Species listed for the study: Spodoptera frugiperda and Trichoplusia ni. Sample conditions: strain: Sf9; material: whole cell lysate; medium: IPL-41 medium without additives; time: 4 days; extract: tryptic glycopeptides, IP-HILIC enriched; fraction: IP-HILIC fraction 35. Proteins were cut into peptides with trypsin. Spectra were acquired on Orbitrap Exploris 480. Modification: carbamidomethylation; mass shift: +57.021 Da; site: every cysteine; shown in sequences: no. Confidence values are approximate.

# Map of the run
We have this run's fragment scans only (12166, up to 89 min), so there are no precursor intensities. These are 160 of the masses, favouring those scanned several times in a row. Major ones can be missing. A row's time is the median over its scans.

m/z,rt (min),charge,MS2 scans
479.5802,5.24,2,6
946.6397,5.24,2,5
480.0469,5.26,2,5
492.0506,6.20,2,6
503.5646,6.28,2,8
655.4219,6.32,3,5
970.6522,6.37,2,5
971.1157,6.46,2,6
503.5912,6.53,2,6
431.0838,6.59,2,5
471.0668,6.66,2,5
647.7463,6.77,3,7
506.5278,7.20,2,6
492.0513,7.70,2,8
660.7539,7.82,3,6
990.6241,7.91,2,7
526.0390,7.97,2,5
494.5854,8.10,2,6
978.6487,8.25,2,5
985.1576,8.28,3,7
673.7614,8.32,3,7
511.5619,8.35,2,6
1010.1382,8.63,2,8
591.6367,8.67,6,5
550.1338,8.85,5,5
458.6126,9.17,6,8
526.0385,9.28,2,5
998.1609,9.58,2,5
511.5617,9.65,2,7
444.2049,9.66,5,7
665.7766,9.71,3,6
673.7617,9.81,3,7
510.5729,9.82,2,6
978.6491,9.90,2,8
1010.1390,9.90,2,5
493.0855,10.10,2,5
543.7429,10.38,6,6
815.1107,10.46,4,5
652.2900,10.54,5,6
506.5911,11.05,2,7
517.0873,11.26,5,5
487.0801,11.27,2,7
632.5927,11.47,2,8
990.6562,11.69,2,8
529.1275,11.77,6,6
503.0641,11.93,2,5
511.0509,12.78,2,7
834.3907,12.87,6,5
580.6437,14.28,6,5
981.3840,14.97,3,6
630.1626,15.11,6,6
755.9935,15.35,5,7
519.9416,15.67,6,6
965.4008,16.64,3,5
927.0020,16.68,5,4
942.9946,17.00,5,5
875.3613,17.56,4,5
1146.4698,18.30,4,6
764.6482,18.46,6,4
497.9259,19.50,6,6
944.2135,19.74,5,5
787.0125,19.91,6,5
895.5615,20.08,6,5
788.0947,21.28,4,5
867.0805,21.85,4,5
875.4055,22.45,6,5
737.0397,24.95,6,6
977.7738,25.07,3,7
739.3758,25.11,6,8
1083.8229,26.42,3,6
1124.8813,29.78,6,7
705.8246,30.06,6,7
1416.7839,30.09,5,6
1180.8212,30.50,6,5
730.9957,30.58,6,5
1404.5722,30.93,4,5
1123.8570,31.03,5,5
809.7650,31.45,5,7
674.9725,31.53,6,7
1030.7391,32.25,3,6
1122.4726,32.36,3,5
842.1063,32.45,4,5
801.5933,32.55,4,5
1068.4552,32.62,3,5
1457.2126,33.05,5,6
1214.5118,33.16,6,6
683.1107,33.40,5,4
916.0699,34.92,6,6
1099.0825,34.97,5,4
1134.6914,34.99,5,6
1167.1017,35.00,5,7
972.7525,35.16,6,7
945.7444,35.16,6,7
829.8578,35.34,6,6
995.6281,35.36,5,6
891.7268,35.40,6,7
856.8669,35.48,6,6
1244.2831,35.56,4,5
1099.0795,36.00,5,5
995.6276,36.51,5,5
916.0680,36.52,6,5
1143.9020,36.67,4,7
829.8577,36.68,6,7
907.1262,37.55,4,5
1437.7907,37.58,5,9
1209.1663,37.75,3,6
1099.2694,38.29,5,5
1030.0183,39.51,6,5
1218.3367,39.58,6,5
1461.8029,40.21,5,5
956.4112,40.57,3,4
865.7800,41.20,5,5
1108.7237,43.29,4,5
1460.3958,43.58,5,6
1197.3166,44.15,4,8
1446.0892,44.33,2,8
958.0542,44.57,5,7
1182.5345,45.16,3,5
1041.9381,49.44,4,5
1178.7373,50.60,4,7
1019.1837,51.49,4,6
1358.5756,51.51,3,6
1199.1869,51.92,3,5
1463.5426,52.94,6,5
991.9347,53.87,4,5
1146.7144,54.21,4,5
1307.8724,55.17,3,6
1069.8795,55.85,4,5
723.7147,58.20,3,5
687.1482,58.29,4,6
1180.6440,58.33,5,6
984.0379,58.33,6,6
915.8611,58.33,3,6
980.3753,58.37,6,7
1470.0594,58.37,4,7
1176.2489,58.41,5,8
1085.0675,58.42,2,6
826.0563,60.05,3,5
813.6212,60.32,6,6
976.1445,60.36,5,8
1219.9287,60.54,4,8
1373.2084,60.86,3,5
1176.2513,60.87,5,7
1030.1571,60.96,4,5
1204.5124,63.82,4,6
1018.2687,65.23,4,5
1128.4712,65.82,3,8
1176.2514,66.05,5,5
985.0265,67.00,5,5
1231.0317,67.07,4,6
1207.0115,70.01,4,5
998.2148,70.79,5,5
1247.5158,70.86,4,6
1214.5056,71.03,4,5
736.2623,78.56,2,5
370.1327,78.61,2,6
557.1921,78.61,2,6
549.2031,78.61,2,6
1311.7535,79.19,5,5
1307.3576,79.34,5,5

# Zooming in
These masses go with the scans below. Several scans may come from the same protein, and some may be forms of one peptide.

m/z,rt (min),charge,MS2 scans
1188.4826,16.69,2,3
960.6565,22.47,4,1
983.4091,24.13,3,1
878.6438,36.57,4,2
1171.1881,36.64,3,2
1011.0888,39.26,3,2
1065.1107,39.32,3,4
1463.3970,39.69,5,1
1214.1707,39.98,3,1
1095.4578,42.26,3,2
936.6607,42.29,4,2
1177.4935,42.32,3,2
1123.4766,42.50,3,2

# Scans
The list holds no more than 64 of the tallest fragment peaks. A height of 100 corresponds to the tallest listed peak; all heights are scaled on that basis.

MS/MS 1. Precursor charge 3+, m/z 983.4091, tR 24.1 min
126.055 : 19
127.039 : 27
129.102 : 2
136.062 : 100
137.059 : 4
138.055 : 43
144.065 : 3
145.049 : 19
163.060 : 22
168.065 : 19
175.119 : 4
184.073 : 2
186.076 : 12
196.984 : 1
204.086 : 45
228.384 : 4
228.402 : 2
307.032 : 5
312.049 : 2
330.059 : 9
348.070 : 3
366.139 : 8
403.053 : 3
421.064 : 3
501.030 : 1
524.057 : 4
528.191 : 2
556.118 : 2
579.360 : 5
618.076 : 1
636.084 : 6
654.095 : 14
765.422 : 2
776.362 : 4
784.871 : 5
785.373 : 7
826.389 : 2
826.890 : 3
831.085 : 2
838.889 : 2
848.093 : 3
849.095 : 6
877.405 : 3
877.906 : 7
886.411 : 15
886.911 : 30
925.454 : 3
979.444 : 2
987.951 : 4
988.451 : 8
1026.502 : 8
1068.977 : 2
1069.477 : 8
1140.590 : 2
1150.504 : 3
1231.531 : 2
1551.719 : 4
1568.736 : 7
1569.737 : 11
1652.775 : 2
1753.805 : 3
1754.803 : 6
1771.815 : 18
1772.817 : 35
Annotated peaks:
y1 175.119
y4 579.360
y6 765.422
y7 925.454
y8 1026.502
oxonium HexNAc fragment 138.055
oxonium HexNAc fragment 144.065
oxonium HexNAc-2H2O 168.065
oxonium HexNAc-H2O 186.076
oxonium HexNAc 204.086
oxonium HexHexNAc 366.139
oxonium Hex2HexNAc 528.191
Y0²⁺ 784.871
Y1²⁺ 886.411
Y2²⁺ 987.951
Y3²⁺ 1068.977
Y0 1568.736
Y1 1771.815
Y0²⁺ 13C 785.373
Y1²⁺ 13C 886.911
Y2²⁺ 13C 988.451
Y3²⁺ 13C 1069.477
Y0 13C 1569.737
Y1 13C 1772.817
ID: EGEN[+1378.4757]ITCADYIKR with an M+1 precursor
Confidence: probable
Alternatives: n/a

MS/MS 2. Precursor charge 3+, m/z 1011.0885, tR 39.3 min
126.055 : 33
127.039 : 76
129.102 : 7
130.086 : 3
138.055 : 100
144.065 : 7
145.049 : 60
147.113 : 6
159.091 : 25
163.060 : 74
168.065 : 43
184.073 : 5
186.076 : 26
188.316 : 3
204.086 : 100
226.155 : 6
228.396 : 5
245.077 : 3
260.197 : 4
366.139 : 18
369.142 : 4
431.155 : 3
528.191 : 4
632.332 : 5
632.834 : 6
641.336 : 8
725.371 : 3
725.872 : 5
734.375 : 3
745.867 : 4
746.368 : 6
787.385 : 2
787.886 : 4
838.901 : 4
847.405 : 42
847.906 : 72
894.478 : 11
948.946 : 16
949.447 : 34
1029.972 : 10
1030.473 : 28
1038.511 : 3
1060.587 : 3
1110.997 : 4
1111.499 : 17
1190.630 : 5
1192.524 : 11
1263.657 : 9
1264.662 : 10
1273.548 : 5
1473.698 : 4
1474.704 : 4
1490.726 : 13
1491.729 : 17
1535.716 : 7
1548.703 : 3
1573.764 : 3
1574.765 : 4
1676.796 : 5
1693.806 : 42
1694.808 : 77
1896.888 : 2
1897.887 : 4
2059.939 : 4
Annotated peaks:
y1 147.113
y2 260.197
y6 734.375
y9 1060.587
b2 245.077
b3 431.155
y1-H2O 129.102
y1-NH3 130.086
oxonium HexNAc fragment 138.055
oxonium HexNAc fragment 144.065
oxonium HexNAc-2H2O 168.065
oxonium HexNAc-H2O 186.076
oxonium HexNAc 204.086
oxonium HexHexNAc 366.139
oxonium Hex2HexNAc 528.191
Y0²⁺ 745.867
Y1²⁺ 847.405
Y2²⁺ 948.946
Y3²⁺ 1029.972
Y4²⁺ 1110.997
Y0 1490.726
Y1 1693.806
Y2 1896.888
PK internal 226.155
immonium W 159.091
Y0²⁺ 13C 746.368
Y1²⁺ 13C 847.906
Y2²⁺ 13C 949.447
Y0 13C 1491.729
Y1 13C 1694.808
Y2 13C 1897.887
ID: DEWPKTN[+1540.5285]SSWLK
Confidence: probable
Alternatives: n/a

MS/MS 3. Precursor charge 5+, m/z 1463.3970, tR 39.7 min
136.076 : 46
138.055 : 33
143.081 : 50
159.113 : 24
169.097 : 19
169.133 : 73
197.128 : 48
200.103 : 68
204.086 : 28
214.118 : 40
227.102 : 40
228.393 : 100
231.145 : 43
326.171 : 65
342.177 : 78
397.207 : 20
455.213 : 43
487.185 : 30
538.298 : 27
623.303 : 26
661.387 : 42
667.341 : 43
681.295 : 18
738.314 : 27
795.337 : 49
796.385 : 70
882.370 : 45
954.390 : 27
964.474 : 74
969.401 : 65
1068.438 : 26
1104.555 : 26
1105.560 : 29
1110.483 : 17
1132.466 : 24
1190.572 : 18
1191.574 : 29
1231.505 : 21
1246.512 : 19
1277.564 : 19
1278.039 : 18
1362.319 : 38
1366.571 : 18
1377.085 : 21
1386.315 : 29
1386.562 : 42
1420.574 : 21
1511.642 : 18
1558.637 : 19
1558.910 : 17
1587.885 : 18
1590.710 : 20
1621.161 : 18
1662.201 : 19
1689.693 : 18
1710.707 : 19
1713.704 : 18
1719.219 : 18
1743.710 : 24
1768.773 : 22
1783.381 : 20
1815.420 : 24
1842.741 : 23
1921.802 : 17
Annotated peaks: no ion series assigned
ID: no confident match

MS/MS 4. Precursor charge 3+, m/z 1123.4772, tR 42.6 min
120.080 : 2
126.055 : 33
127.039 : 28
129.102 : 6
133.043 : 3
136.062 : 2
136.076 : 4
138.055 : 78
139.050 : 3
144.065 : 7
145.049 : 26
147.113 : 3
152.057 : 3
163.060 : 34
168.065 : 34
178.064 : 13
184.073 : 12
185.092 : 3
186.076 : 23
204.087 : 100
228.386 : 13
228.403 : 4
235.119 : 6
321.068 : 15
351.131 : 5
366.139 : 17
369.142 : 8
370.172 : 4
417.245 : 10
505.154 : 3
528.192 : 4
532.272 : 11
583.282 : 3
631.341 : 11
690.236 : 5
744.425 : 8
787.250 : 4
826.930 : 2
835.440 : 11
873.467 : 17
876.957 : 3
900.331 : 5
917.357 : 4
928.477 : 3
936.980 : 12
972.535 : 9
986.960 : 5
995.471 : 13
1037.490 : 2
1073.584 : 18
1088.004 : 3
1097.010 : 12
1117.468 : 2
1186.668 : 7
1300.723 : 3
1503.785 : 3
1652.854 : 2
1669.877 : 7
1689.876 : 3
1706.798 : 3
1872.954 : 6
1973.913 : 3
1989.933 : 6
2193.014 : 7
Annotated peaks:
y1 147.113
y4 417.245
y5 532.272
y6 631.341
y7 744.425
y8 873.467
y9 972.535
y10 1073.584
y11 1186.668
y16 1669.877
y16²⁺ 835.440
b2 321.068
b4 505.154
b6 690.236
b8 917.357
b10 1117.468
y1-H2O 129.102
y16-NH3 1652.854
y16-NH3²⁺ 826.930
b7-NH3 787.250
b8-NH3 900.331
a1 133.043
oxonium HexNAc fragment 138.055
oxonium HexNAc fragment 144.065
oxonium HexNAc-2H2O 168.065
oxonium HexNAc-H2O 186.076
oxonium HexNAc 204.087
oxonium HexHexNAc 366.139
oxonium Hex2HexNAc 528.192
Y0²⁺ 995.471
Y1²⁺ 1097.010
Y0 1989.933
Y1 2193.014
PS internal 185.092
PSGQ internal 370.172
ID: CCPSGQN[+1378.4757]LTVEIVDGNVK
Confidence: probable
Alternatives: n/a

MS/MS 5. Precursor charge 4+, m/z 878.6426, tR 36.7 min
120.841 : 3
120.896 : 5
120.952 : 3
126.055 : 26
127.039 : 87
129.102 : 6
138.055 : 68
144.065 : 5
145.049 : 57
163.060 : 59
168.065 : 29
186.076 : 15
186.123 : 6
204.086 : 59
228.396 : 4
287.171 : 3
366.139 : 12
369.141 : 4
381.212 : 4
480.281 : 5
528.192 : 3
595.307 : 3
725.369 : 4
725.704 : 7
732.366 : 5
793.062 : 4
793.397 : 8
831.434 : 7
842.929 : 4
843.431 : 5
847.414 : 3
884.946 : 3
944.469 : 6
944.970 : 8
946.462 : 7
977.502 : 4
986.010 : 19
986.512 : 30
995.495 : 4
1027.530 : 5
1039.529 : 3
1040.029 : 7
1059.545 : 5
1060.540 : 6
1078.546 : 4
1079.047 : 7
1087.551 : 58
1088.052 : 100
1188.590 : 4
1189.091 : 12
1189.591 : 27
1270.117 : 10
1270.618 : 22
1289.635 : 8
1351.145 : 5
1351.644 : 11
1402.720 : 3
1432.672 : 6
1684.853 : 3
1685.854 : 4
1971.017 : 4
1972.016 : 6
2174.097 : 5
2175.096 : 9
Annotated peaks:
y3 381.212
y4 480.281
y5 595.307
y6 732.366
y7 831.434
y8 946.462
y9 1059.545
y10 1188.590
y11 1289.635
y12 1402.720
y15 1684.853
y15²⁺ 842.929
b2 186.123
b3 287.171
y1-H2O 129.102
y16-NH3²⁺ 884.946
oxonium HexNAc fragment 138.055
oxonium HexNAc fragment 144.065
oxonium HexNAc-2H2O 168.065
oxonium HexNAc-H2O 186.076
oxonium HexNAc 204.086
oxonium HexHexNAc 366.139
oxonium Hex2HexNAc 528.192
Y1³⁺ 725.369
Y2³⁺ 793.062
Y0²⁺ 986.010
Y1²⁺ 1087.551
Y2²⁺ 1189.091
Y3²⁺ 1270.117
Y4²⁺ 1351.145
Y0 1971.017
Y1 2174.097
Y1³⁺ 13C 725.704
Y2³⁺ 13C 793.397
y15²⁺ 13C 843.431
Y0²⁺ 13C 986.512
y9 13C 1060.540
Y1²⁺ 13C 1088.052
Y2²⁺ 13C 1189.591
Y3²⁺ 13C 1270.618
Y4²⁺ 13C 1351.644
y15 13C 1685.854
Y0 13C 1972.016
Y1 13C 2175.096
ID: GKTPAN[+1540.5285]LTEIDVHDVAYK
Confidence: probable
Alternatives: n/a

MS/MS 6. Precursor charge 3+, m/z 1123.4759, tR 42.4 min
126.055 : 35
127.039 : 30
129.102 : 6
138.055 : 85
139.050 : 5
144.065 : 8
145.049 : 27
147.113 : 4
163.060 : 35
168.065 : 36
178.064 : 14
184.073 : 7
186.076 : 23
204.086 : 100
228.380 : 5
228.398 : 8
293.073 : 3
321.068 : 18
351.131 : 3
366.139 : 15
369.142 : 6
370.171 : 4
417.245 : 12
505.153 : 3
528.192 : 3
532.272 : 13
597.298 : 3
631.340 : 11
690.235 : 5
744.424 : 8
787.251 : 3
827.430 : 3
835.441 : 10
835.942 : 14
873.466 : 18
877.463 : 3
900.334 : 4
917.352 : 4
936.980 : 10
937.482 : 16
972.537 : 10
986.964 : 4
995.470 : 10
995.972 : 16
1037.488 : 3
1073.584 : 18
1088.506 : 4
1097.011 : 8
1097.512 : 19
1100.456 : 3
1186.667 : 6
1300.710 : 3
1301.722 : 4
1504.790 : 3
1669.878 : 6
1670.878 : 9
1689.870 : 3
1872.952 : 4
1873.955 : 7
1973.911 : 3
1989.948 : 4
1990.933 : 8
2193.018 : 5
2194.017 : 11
Annotated peaks:
y1 147.113
y4 417.245
y5 532.272
y6 631.340
y7 744.424
y8 873.466
y9 972.537
y10 1073.584
y11 1186.667
y12 1300.710
y16 1669.878
y16²⁺ 835.441
b2 321.068
b4 505.153
b6 690.235
b8 917.352
y1-H2O 129.102
b7-NH3 787.251
b8-NH3 900.334
b10-NH3 1100.456
a2 293.073
oxonium HexNAc fragment 138.055
oxonium HexNAc fragment 144.065
oxonium HexNAc-2H2O 168.065
oxonium HexNAc-H2O 186.076
oxonium HexNAc 204.086
oxonium HexHexNAc 366.139
oxonium Hex2HexNAc 528.192
Y0²⁺ 995.470
Y1²⁺ 1097.011
Y0 1989.948
Y1 2193.018
PSGQ internal 370.171
PSGQNL internal 597.298
y16²⁺ 13C 835.942
Y0²⁺ 13C 995.972
Y1²⁺ 13C 1097.512
y12 13C 1301.722
y16 13C 1670.878
Y1 13C 2194.017
ID: CCPSGQN[+1378.4757]LTVEIVDGNVK
Confidence: probable
Alternatives: n/a

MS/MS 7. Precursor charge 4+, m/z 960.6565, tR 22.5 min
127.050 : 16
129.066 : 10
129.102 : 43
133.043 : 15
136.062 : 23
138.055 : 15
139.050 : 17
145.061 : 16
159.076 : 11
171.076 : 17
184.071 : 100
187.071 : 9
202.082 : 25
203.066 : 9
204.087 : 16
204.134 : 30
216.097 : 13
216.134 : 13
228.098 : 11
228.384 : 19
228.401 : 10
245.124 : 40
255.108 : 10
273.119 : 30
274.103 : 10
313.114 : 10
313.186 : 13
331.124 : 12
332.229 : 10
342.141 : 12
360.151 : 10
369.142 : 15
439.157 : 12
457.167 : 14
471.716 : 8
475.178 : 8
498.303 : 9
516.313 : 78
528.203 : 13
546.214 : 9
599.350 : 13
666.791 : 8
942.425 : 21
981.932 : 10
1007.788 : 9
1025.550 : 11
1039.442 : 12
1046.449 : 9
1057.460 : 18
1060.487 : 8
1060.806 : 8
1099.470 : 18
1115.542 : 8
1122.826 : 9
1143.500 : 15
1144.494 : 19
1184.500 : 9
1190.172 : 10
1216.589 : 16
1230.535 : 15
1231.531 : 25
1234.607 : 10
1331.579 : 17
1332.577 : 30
Annotated peaks:
y2 204.134
y3 332.229
y5 516.313
y9 942.425
y9²⁺ 471.716
y10 1057.460
y11 1144.494
y13 1332.577
y13²⁺ 666.791
b2 145.061
b3 202.082
b4 273.119
b5 360.151
b6 475.178
b7 546.214
y1-H2O 129.102
y5-H2O 498.303
y6-H2O 599.350
y10-H2O 1039.442
y22-H2O²⁺ 1143.500
b2-H2O 127.050
b3-H2O 184.071
b4-H2O 255.108
b5-H2O 342.141
b6-H2O 457.167
b7-H2O 528.203
a4 245.124
GA internal 129.066
AS internal 159.076
DA internal 187.071
SD internal 203.066
SGA internal 216.097
SK internal 216.134
ASD internal 274.103
ESN-H2O internal 313.114
PSK internal 313.186
ESN internal 331.124
immonium C(cam) 133.043
ID: GSGASDACNGEVTDSKQVDGEESNITSSN[+0.9840]GS[+79.9663]TTPSKGK
Confidence: favoured
Alternatives: GSGASDACNGEVTDSKQVDGEESNITSSNGSTT[+79.9663]PSKGK with an M+1 precursor, outside chance

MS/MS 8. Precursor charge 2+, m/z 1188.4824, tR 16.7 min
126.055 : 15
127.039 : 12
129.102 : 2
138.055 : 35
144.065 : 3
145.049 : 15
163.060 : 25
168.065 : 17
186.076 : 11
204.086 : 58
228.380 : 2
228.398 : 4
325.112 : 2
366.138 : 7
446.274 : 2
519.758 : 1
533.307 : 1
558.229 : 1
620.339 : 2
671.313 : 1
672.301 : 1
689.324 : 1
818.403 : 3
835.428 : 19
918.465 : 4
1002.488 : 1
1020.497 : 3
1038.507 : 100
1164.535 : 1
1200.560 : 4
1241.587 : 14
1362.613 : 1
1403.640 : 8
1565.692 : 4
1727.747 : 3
Annotated peaks:
y3 446.274
y4 533.307
y5 620.339
b6 689.324
y1-H2O 129.102
b5-H2O 558.229
b6-H2O 671.313
b6-NH3 672.301
oxonium HexNAc fragment 138.055
oxonium HexNAc fragment 144.065
oxonium HexNAc-2H2O 168.065
oxonium HexNAc-H2O 186.076
oxonium HexNAc 204.086
oxonium HexHexNAc 366.138
Y1²⁺ 519.758
Y0 835.428
Y1 1038.507
Y2 1241.587
Y3 1403.640
Y4 1565.692
Y5 1727.747
ID: TN[+1540.5285]SSWLK
Confidence: probable
Alternatives: n/a

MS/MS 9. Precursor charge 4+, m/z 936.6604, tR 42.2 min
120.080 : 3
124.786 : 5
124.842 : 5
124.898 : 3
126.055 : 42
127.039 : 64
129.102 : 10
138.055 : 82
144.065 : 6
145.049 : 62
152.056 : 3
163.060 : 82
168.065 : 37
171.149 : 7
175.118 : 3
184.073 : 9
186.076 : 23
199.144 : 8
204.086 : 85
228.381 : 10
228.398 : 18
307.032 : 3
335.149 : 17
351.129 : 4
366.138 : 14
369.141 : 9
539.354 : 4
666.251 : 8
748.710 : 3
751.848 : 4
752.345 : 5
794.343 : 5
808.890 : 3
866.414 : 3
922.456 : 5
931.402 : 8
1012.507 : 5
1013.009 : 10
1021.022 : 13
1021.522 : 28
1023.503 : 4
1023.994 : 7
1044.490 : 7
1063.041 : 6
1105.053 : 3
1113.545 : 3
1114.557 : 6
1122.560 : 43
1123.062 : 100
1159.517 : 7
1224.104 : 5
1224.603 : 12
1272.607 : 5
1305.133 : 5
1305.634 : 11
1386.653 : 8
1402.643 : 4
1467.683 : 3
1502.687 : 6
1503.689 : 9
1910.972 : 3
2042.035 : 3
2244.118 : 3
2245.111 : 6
Annotated peaks:
y1 175.118
y2 335.149
y5 666.251
y6 794.343
y7 931.402
y8 1044.490
y9 1159.517
y10 1272.607
y12 1502.687
y12²⁺ 751.848
b2 199.144
b5 539.354
a2 171.149
oxonium HexNAc fragment 138.055
oxonium HexNAc fragment 144.065
oxonium HexNAc-2H2O 168.065
oxonium HexNAc-H2O 186.076
oxonium HexNAc 204.086
oxonium HexHexNAc 366.138
Y1³⁺ 748.710
Y0²⁺ 1021.022
Y1²⁺ 1122.560
Y2²⁺ 1224.104
Y3²⁺ 1305.133
Y1 2244.118
y12²⁺ 13C 752.345
Y0²⁺ 13C 1021.522
Y1²⁺ 13C 1123.062
Y2²⁺ 13C 1224.603
Y3²⁺ 13C 1305.634
y12 13C 1503.689
Y1 13C 2245.111
ID: VVLN[+1702.5813]ITEIDIHKSEDCR
Confidence: probable
Alternatives: n/a

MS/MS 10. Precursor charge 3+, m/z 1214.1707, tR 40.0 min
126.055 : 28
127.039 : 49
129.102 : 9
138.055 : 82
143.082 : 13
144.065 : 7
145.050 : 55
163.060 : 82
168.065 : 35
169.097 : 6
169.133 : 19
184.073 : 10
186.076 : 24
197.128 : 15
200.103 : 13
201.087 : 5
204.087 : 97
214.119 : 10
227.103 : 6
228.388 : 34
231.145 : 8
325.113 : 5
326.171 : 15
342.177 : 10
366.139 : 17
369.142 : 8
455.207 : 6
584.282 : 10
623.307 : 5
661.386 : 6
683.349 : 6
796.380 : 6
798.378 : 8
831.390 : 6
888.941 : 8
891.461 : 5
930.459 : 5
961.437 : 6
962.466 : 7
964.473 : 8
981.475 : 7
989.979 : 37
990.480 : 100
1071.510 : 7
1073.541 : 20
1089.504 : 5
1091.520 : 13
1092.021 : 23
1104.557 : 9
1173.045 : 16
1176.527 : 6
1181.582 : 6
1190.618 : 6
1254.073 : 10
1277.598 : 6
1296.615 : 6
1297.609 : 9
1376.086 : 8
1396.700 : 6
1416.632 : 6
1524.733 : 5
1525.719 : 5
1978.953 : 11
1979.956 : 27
Annotated peaks:
b5 584.282
b6 683.349
b6²⁺ 342.177
b7 798.378
b8 961.437
b9 1089.504
b10 1176.527
oxonium HexNAc fragment 138.055
oxonium HexNAc fragment 144.065
oxonium HexNAc-2H2O 168.065
oxonium HexNAc-H2O 186.076
oxonium HexNAc 204.087
oxonium HexHexNAc 366.139
Y1²⁺ 989.979
Y2²⁺ 1091.520
Y1 1978.953
Y2²⁺ 13C 1092.021
ID: FGLHEVDYQSPN[+1864.6342]LTR
Confidence: probable
Alternatives: n/a

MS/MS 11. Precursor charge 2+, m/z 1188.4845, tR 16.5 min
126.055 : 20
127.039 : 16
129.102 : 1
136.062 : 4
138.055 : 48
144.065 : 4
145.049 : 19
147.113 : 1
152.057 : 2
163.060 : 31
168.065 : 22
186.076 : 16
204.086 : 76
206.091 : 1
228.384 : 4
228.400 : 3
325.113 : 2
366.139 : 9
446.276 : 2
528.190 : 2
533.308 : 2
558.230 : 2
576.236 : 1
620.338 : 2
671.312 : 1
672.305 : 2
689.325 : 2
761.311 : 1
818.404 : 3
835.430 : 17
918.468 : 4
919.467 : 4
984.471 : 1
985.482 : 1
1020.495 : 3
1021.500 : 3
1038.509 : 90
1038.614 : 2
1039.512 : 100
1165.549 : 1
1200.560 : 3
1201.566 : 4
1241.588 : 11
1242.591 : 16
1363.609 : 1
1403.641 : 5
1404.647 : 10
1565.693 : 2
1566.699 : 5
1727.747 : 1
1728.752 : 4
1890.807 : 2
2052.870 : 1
Annotated peaks:
y1 147.113
y3 446.276
y4 533.308
y5 620.338
b5 576.236
b6 689.325
y1-H2O 129.102
b5-H2O 558.230
b6-H2O 671.312
oxonium HexNAc fragment 138.055
oxonium HexNAc fragment 144.065
oxonium HexNAc-2H2O 168.065
oxonium HexNAc-H2O 186.076
oxonium HexNAc 204.086
oxonium HexHexNAc 366.139
oxonium Hex2HexNAc 528.190
Y0 835.430
Y1 1038.509
Y2 1241.588
Y3 1403.641
Y4 1565.693
Y5 1727.747
Y1 13C 1039.512
Y2 13C 1242.591
ID: TN[+1540.5285]SSWLK
Confidence: probable
Alternatives: n/a

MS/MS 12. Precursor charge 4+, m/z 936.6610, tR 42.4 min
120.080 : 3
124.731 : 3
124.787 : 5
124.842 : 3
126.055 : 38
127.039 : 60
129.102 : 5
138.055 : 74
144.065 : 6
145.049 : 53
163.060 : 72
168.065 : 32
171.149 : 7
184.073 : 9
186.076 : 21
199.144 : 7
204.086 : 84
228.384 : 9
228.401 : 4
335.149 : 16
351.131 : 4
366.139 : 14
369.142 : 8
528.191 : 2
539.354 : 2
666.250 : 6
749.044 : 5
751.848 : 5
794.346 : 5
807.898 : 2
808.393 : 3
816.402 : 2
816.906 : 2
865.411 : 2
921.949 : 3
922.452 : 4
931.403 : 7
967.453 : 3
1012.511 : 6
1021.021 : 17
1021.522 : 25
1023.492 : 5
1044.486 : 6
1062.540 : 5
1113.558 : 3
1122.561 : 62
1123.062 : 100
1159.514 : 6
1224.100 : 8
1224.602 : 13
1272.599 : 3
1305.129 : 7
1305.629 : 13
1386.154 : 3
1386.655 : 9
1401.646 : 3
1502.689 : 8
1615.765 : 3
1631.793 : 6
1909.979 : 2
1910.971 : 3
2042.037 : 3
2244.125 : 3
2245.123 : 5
Annotated peaks:
y2 335.149
y5 666.250
y6 794.346
y7 931.403
y8 1044.486
y9 1159.514
y10 1272.599
y11 1401.646
y12 1502.689
y12²⁺ 751.848
y13 1615.765
y13²⁺ 808.393
y14²⁺ 865.411
y15²⁺ 921.949
b2 199.144
b5 539.354
a2 171.149
oxonium HexNAc fragment 138.055
oxonium HexNAc fragment 144.065
oxonium HexNAc-2H2O 168.065
oxonium HexNAc-H2O 186.076
oxonium HexNAc 204.086
oxonium HexHexNAc 366.139
oxonium Hex2HexNAc 528.191
Y2³⁺ 816.402
Y0²⁺ 1021.021
Y1²⁺ 1122.561
Y2²⁺ 1224.100
Y3²⁺ 1305.129
Y4²⁺ 1386.154
Y1 2244.125
y15²⁺ 13C 922.452
Y0²⁺ 13C 1021.522
Y1²⁺ 13C 1123.062
Y2²⁺ 13C 1224.602
Y3²⁺ 13C 1305.629
Y4²⁺ 13C 1386.655
Y1 13C 2245.123
ID: VVLN[+1702.5813]ITEIDIHKSEDCR
Confidence: probable
Alternatives: n/a

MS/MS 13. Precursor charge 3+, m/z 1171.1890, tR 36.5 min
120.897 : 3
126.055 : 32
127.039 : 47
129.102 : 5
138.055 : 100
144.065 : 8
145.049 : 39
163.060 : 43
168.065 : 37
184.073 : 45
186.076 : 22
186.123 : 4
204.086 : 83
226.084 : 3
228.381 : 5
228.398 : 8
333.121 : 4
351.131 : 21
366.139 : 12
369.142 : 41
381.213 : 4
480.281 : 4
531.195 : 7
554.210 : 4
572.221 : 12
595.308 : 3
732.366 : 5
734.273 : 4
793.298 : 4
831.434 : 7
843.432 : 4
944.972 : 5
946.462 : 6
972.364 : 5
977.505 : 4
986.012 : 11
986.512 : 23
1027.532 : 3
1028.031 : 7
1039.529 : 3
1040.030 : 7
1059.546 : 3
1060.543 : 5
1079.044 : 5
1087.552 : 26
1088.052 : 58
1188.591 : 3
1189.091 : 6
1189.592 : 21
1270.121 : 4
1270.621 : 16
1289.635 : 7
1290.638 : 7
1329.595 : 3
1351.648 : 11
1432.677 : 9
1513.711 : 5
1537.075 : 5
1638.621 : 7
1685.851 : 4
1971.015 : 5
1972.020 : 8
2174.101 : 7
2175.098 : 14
Annotated peaks:
y3 381.213
y4 480.281
y5 595.308
y6 732.366
y7 831.434
y8 946.462
y9 1059.546
y10 1188.591
y11 1289.635
b2 186.123
y1-H2O 129.102
oxonium HexNAc fragment 138.055
oxonium HexNAc fragment 144.065
oxonium HexNAc-2H2O 168.065
oxonium HexNAc-H2O 186.076
oxonium HexNAc 204.086
oxonium HexHexNAc 366.139
Y0²⁺ 986.012
Y1²⁺ 1087.552
Y2²⁺ 1189.091
Y3²⁺ 1270.121
Y0 1971.015
Y1 2174.101
Y0²⁺ 13C 986.512
Y1²⁺ 13C 1088.052
y11 13C 1290.638
Y0 13C 1972.020
Y1 13C 2175.098
ID: GKTPAN[+1540.5285]LTEIDVHDVAYK
Confidence: probable
Alternatives: n/a

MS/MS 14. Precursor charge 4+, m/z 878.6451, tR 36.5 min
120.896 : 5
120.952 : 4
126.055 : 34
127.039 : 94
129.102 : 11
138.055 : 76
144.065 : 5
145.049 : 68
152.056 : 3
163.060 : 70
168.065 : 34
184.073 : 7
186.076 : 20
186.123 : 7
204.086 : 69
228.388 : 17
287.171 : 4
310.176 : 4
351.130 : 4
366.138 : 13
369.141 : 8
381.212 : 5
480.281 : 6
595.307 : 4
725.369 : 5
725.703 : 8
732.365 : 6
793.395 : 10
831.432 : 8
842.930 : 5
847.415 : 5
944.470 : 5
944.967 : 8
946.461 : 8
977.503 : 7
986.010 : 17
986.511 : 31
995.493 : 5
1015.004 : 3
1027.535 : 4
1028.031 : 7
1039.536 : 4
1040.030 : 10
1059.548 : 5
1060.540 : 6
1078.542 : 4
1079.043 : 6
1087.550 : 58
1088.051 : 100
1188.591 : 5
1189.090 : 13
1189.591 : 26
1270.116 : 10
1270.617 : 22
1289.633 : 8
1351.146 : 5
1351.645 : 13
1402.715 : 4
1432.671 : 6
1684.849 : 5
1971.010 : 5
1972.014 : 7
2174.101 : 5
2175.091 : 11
Annotated peaks:
y2 310.176
y3 381.212
y4 480.281
y5 595.307
y6 732.365
y7 831.432
y8 946.461
y9 1059.548
y10 1188.591
y11 1289.633
y12 1402.715
y15 1684.849
y15²⁺ 842.930
b2 186.123
b3 287.171
y1-H2O 129.102
oxonium HexNAc fragment 138.055
oxonium HexNAc fragment 144.065
oxonium HexNAc-2H2O 168.065
oxonium HexNAc-H2O 186.076
oxonium HexNAc 204.086
oxonium HexHexNAc 366.138
Y1³⁺ 725.369
Y0²⁺ 986.010
Y1²⁺ 1087.550
Y2²⁺ 1189.090
Y3²⁺ 1270.116
Y4²⁺ 1351.146
Y0 1971.010
Y1 2174.101
Y1³⁺ 13C 725.703
Y0²⁺ 13C 986.511
Y1²⁺ 13C 1088.051
Y2²⁺ 13C 1189.591
Y3²⁺ 13C 1270.617
Y4²⁺ 13C 1351.645
Y0 13C 1972.014
Y1 13C 2175.091
ID: GKTPAN[+1540.5285]LTEIDVHDVAYK
Confidence: probable
Alternatives: n/a

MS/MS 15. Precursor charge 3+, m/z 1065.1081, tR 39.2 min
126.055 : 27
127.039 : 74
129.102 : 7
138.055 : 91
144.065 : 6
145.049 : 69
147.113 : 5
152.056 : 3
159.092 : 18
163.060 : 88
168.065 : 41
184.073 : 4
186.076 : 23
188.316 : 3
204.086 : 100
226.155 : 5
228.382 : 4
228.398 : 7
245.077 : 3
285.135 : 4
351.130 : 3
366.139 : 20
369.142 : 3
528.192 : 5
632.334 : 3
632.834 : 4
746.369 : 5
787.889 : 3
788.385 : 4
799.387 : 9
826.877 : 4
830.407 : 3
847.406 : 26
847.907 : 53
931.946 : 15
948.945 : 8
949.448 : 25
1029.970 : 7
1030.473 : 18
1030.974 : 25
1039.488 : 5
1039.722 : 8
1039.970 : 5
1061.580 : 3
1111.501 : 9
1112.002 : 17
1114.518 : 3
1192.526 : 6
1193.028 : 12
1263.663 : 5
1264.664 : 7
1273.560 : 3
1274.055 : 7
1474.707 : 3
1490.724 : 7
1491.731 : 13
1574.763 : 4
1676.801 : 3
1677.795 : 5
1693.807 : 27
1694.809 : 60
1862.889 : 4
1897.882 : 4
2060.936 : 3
Annotated peaks: no ion series assigned
ID: none found

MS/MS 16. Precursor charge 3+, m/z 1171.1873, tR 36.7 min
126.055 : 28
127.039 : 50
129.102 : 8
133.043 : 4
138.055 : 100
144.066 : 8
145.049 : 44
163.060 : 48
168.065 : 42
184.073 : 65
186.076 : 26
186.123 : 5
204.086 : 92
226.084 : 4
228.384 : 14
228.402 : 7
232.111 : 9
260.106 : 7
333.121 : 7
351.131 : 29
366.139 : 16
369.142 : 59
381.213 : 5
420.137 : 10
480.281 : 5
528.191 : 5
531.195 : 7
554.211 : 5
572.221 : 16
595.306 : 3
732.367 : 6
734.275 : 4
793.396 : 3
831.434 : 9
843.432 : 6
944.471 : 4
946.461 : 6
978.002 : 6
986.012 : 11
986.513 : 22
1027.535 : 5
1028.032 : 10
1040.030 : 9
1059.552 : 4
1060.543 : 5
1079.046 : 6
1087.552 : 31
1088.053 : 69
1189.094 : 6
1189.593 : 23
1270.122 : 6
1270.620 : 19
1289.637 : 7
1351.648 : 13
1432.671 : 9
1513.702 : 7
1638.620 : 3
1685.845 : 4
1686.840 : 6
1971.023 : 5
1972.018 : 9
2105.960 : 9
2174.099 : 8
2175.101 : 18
Annotated peaks:
y3 381.213
y4 480.281
y5 595.306
y6 732.367
y7 831.434
y8 946.461
y9 1059.552
y11 1289.637
b2 186.123
y1-H2O 129.102
oxonium HexNAc fragment 138.055
oxonium HexNAc fragment 144.066
oxonium HexNAc-2H2O 168.065
oxonium HexNAc-H2O 186.076
oxonium HexNAc 204.086
oxonium HexHexNAc 366.139
oxonium Hex2HexNAc 528.191
Y0²⁺ 986.012
Y1²⁺ 1087.552
Y2²⁺ 1189.094
Y3²⁺ 1270.122
Y0 1971.023
Y1 2174.099
Y0²⁺ 13C 986.513
Y1²⁺ 13C 1088.053
Y0 13C 1972.018
Y1 13C 2175.101
ID: GKTPAN[+1540.5285]LTEIDVHDVAYK
Confidence: probable
Alternatives: n/a

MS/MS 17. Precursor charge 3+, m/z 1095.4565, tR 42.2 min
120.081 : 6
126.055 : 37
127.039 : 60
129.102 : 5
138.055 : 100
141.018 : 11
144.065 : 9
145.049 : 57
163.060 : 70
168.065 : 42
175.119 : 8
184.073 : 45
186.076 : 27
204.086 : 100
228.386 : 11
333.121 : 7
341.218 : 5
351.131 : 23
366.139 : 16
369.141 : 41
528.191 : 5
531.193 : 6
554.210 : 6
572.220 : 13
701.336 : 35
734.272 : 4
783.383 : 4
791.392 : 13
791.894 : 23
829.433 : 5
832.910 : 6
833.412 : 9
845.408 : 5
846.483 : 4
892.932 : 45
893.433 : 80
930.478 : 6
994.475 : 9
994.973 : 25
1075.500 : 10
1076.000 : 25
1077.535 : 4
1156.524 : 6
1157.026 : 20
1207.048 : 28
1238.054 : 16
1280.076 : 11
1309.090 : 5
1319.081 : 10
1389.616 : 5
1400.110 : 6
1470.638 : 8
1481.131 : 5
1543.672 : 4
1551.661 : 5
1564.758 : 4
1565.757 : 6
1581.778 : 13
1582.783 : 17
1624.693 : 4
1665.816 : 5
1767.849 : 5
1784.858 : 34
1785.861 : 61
Annotated peaks:
y1 175.119
y5 701.336
y6 829.433
y7 930.478
oxonium HexNAc fragment 138.055
oxonium HexNAc fragment 144.065
oxonium HexNAc-2H2O 168.065
oxonium HexNAc-H2O 186.076
oxonium HexNAc 204.086
oxonium HexHexNAc 366.139
oxonium Hex2HexNAc 528.191
Y0²⁺ 791.392
Y1²⁺ 892.932
Y2²⁺ 994.475
Y3²⁺ 1075.500
Y4²⁺ 1156.524
Y0 1581.778
Y1 1784.858
immonium F 120.081
Y0²⁺ 13C 791.894
Y1²⁺ 13C 893.433
Y3²⁺ 13C 1076.000
Y0 13C 1582.783
Y1 13C 1785.861
ID: TAFAN[+1702.5813]FTKPENWR
Confidence: probable
Alternatives: n/a

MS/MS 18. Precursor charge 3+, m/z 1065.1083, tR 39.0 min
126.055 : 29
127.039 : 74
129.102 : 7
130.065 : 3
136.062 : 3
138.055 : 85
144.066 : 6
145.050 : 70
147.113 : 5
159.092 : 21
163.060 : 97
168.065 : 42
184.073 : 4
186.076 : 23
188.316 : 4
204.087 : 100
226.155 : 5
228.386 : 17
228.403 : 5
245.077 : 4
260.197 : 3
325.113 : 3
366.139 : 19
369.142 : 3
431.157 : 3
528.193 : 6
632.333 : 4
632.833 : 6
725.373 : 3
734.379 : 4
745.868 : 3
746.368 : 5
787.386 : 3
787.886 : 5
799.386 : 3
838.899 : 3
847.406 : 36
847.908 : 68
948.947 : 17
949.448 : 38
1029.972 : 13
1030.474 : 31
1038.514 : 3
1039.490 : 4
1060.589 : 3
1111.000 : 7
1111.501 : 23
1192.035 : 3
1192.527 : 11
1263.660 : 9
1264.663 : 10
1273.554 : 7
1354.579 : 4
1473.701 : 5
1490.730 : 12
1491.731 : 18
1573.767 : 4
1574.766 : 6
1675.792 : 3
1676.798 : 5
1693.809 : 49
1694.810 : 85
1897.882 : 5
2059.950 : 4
Annotated peaks:
y1 147.113
y2 260.197
y6 734.379
y9 1060.589
b2 245.077
b3 431.157
y1-H2O 129.102
oxonium HexNAc fragment 138.055
oxonium HexNAc fragment 144.066
oxonium HexNAc-2H2O 168.065
oxonium HexNAc-H2O 186.076
oxonium HexNAc 204.087
oxonium HexHexNAc 366.139
oxonium Hex2HexNAc 528.193
Y0²⁺ 745.868
Y1²⁺ 847.406
Y2²⁺ 948.947
Y3²⁺ 1029.972
Y4²⁺ 1111.000
Y5²⁺ 1192.035
Y0 1490.730
Y1 1693.809
immonium W 159.092
Y0²⁺ 13C 746.368
Y1²⁺ 13C 847.908
Y0 13C 1491.731
Y1 13C 1694.810
ID: DEWPKTN[+1702.5813]SSWLK
Confidence: probable
Alternatives: n/a

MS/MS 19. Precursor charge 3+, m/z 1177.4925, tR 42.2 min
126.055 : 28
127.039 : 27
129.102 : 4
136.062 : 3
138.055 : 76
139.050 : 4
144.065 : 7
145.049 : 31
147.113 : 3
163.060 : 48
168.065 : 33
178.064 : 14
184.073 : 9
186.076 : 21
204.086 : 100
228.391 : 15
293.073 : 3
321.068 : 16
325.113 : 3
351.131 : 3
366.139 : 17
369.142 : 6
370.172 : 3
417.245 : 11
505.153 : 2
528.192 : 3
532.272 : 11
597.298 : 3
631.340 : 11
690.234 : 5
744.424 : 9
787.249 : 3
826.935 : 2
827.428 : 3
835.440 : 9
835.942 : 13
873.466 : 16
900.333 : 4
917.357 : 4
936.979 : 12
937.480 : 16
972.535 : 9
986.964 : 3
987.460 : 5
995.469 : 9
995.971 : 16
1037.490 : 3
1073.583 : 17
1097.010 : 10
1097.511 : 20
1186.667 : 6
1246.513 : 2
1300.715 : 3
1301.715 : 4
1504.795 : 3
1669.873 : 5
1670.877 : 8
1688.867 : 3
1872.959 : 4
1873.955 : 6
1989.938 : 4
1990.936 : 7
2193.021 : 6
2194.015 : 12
Annotated peaks:
y1 147.113
y4 417.245
y5 532.272
y6 631.340
y7 744.424
y8 873.466
y9 972.535
y10 1073.583
y11 1186.667
y12 1300.715
y16 1669.873
y16²⁺ 835.440
b2 321.068
b4 505.153
b6 690.234
b8 917.357
b11 1246.513
y1-H2O 129.102
y16-NH3²⁺ 826.935
b7-NH3 787.249
b8-NH3 900.333
a2 293.073
oxonium HexNAc fragment 138.055
oxonium HexNAc fragment 144.065
oxonium HexNAc-2H2O 168.065
oxonium HexNAc-H2O 186.076
oxonium HexNAc 204.086
oxonium HexHexNAc 366.139
oxonium Hex2HexNAc 528.192
Y0²⁺ 995.469
Y1²⁺ 1097.010
Y0 1989.938
Y1 2193.021
PSGQ internal 370.172
PSGQNL internal 597.298
y16²⁺ 13C 835.942
Y0²⁺ 13C 995.971
Y1²⁺ 13C 1097.511
y12 13C 1301.715
y16 13C 1670.877
Y0 13C 1990.936
Y1 13C 2194.015
ID: CCPSGQN[+1540.5285]LTVEIVDGNVK
Confidence: probable
Alternatives: n/a

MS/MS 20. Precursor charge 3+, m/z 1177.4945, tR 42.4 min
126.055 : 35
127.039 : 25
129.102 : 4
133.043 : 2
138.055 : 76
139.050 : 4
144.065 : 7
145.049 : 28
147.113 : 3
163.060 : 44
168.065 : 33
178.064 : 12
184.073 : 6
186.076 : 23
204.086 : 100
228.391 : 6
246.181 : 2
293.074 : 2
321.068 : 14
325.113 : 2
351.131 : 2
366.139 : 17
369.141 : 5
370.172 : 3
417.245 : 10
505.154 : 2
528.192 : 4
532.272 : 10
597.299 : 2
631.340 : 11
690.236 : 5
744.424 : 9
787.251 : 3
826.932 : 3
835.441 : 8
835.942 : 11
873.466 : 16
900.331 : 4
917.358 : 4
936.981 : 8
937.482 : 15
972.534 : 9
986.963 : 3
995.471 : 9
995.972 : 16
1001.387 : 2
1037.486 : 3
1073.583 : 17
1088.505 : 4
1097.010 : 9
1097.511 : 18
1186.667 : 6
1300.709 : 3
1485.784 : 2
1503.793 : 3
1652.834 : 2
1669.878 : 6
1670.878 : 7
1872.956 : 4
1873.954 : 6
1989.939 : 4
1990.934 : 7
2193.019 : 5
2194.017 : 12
Annotated peaks:
y1 147.113
y2 246.181
y4 417.245
y5 532.272
y6 631.340
y7 744.424
y8 873.466
y9 972.534
y10 1073.583
y11 1186.667
y12 1300.709
y14 1485.784
y16 1669.878
y16²⁺ 835.441
b2 321.068
b4 505.154
b6 690.236
b8 917.358
y1-H2O 129.102
y16-NH3 1652.834
y16-NH3²⁺ 826.932
b7-NH3 787.251
b8-NH3 900.331
b9-NH3 1001.387
a1 133.043
a2 293.074
oxonium HexNAc fragment 138.055
oxonium HexNAc fragment 144.065
oxonium HexNAc-2H2O 168.065
oxonium HexNAc-H2O 186.076
oxonium HexNAc 204.086
oxonium HexHexNAc 366.139
oxonium Hex2HexNAc 528.192
Y0²⁺ 995.471
Y1²⁺ 1097.010
Y0 1989.939
Y1 2193.019
PSGQ internal 370.172
PSGQNL internal 597.299
y16²⁺ 13C 835.942
Y0²⁺ 13C 995.972
Y1²⁺ 13C 1097.511
y16 13C 1670.878
Y0 13C 1990.934
Y1 13C 2194.017
ID: CCPSGQN[+1540.5285]LTVEIVDGNVK
Confidence: probable
Alternatives: n/a

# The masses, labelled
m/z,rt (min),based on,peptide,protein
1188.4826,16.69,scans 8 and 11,TN[+1540.5285]SSWLK,beta-glucosidase (A0A2H1WB70)
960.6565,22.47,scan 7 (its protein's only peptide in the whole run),GSGASDACNGEVTDSKQVDGEESNITSSN[+0.9840]GS[+79.9663]TTPSKGK (uncertain),"protein-serine/threonine phosphatase (A0A9R0D0X7), if the peptide is right (rests on one peptide)"
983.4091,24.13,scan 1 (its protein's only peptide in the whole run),EGEN[+1378.4757]ITCADYIKR with an M+1 precursor,Cell cycle control protein 50A isoform X1 (A0A9R0DT61) (rests on one peptide)
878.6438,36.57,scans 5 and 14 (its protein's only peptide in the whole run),GKTPAN[+1540.5285]LTEIDVHDVAYK,UDP-glucuronosyltransferase (A0A5Q0TYU7) (rests on one peptide)
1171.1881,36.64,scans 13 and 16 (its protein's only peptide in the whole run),GKTPAN[+1540.5285]LTEIDVHDVAYK,UDP-glucuronosyltransferase (A0A5Q0TYU7) (rests on one peptide)
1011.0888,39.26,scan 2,DEWPKTN[+1540.5285]SSWLK,beta-glucosidase (A0A2H1WB70)
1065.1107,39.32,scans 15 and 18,DEWPKTN[+1702.5813]SSWLK,beta-glucosidase (A0A2H1WB70)
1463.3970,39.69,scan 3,unlabelled,-
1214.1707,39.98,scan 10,FGLHEVDYQSPN[+1864.6342]LTR,beta-glucosidase (A0A2H1WB70)
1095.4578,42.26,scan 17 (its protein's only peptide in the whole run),TAFAN[+1702.5813]FTKPENWR,Cell cycle control protein 50A isoform X1 (A0A9R0DT61) (rests on one peptide)
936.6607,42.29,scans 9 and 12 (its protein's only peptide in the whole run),VVLN[+1702.5813]ITEIDIHKSEDCR,Metalloendopeptidase (A0A9R0D3C5) (rests on one peptide)
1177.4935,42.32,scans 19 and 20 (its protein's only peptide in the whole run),CCPSGQN[+1540.5285]LTVEIVDGNVK,G-protein coupled receptor Mth2 (A0A9R0E5R8) (rests on one peptide)
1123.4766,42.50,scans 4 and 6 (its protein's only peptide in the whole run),CCPSGQN[+1378.4757]LTVEIVDGNVK,G-protein coupled receptor Mth2 (A0A9R0E5R8) (rests on one peptide)

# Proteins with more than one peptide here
- Scans 1 and 17: 2 peptides of Cell cycle control protein 50A isoform X1 (LOC126910605, A0A9R0DT61). These scans cover residues 77-89 and 215-227 of its 366 residues.
- Scans 2, 8, 10, 11 and 18: 3 peptides of beta-glucosidase (SFRICE_026911, A0A2H1WB70). These scans cover residues 387-398 and 482-496 of its 525 residues.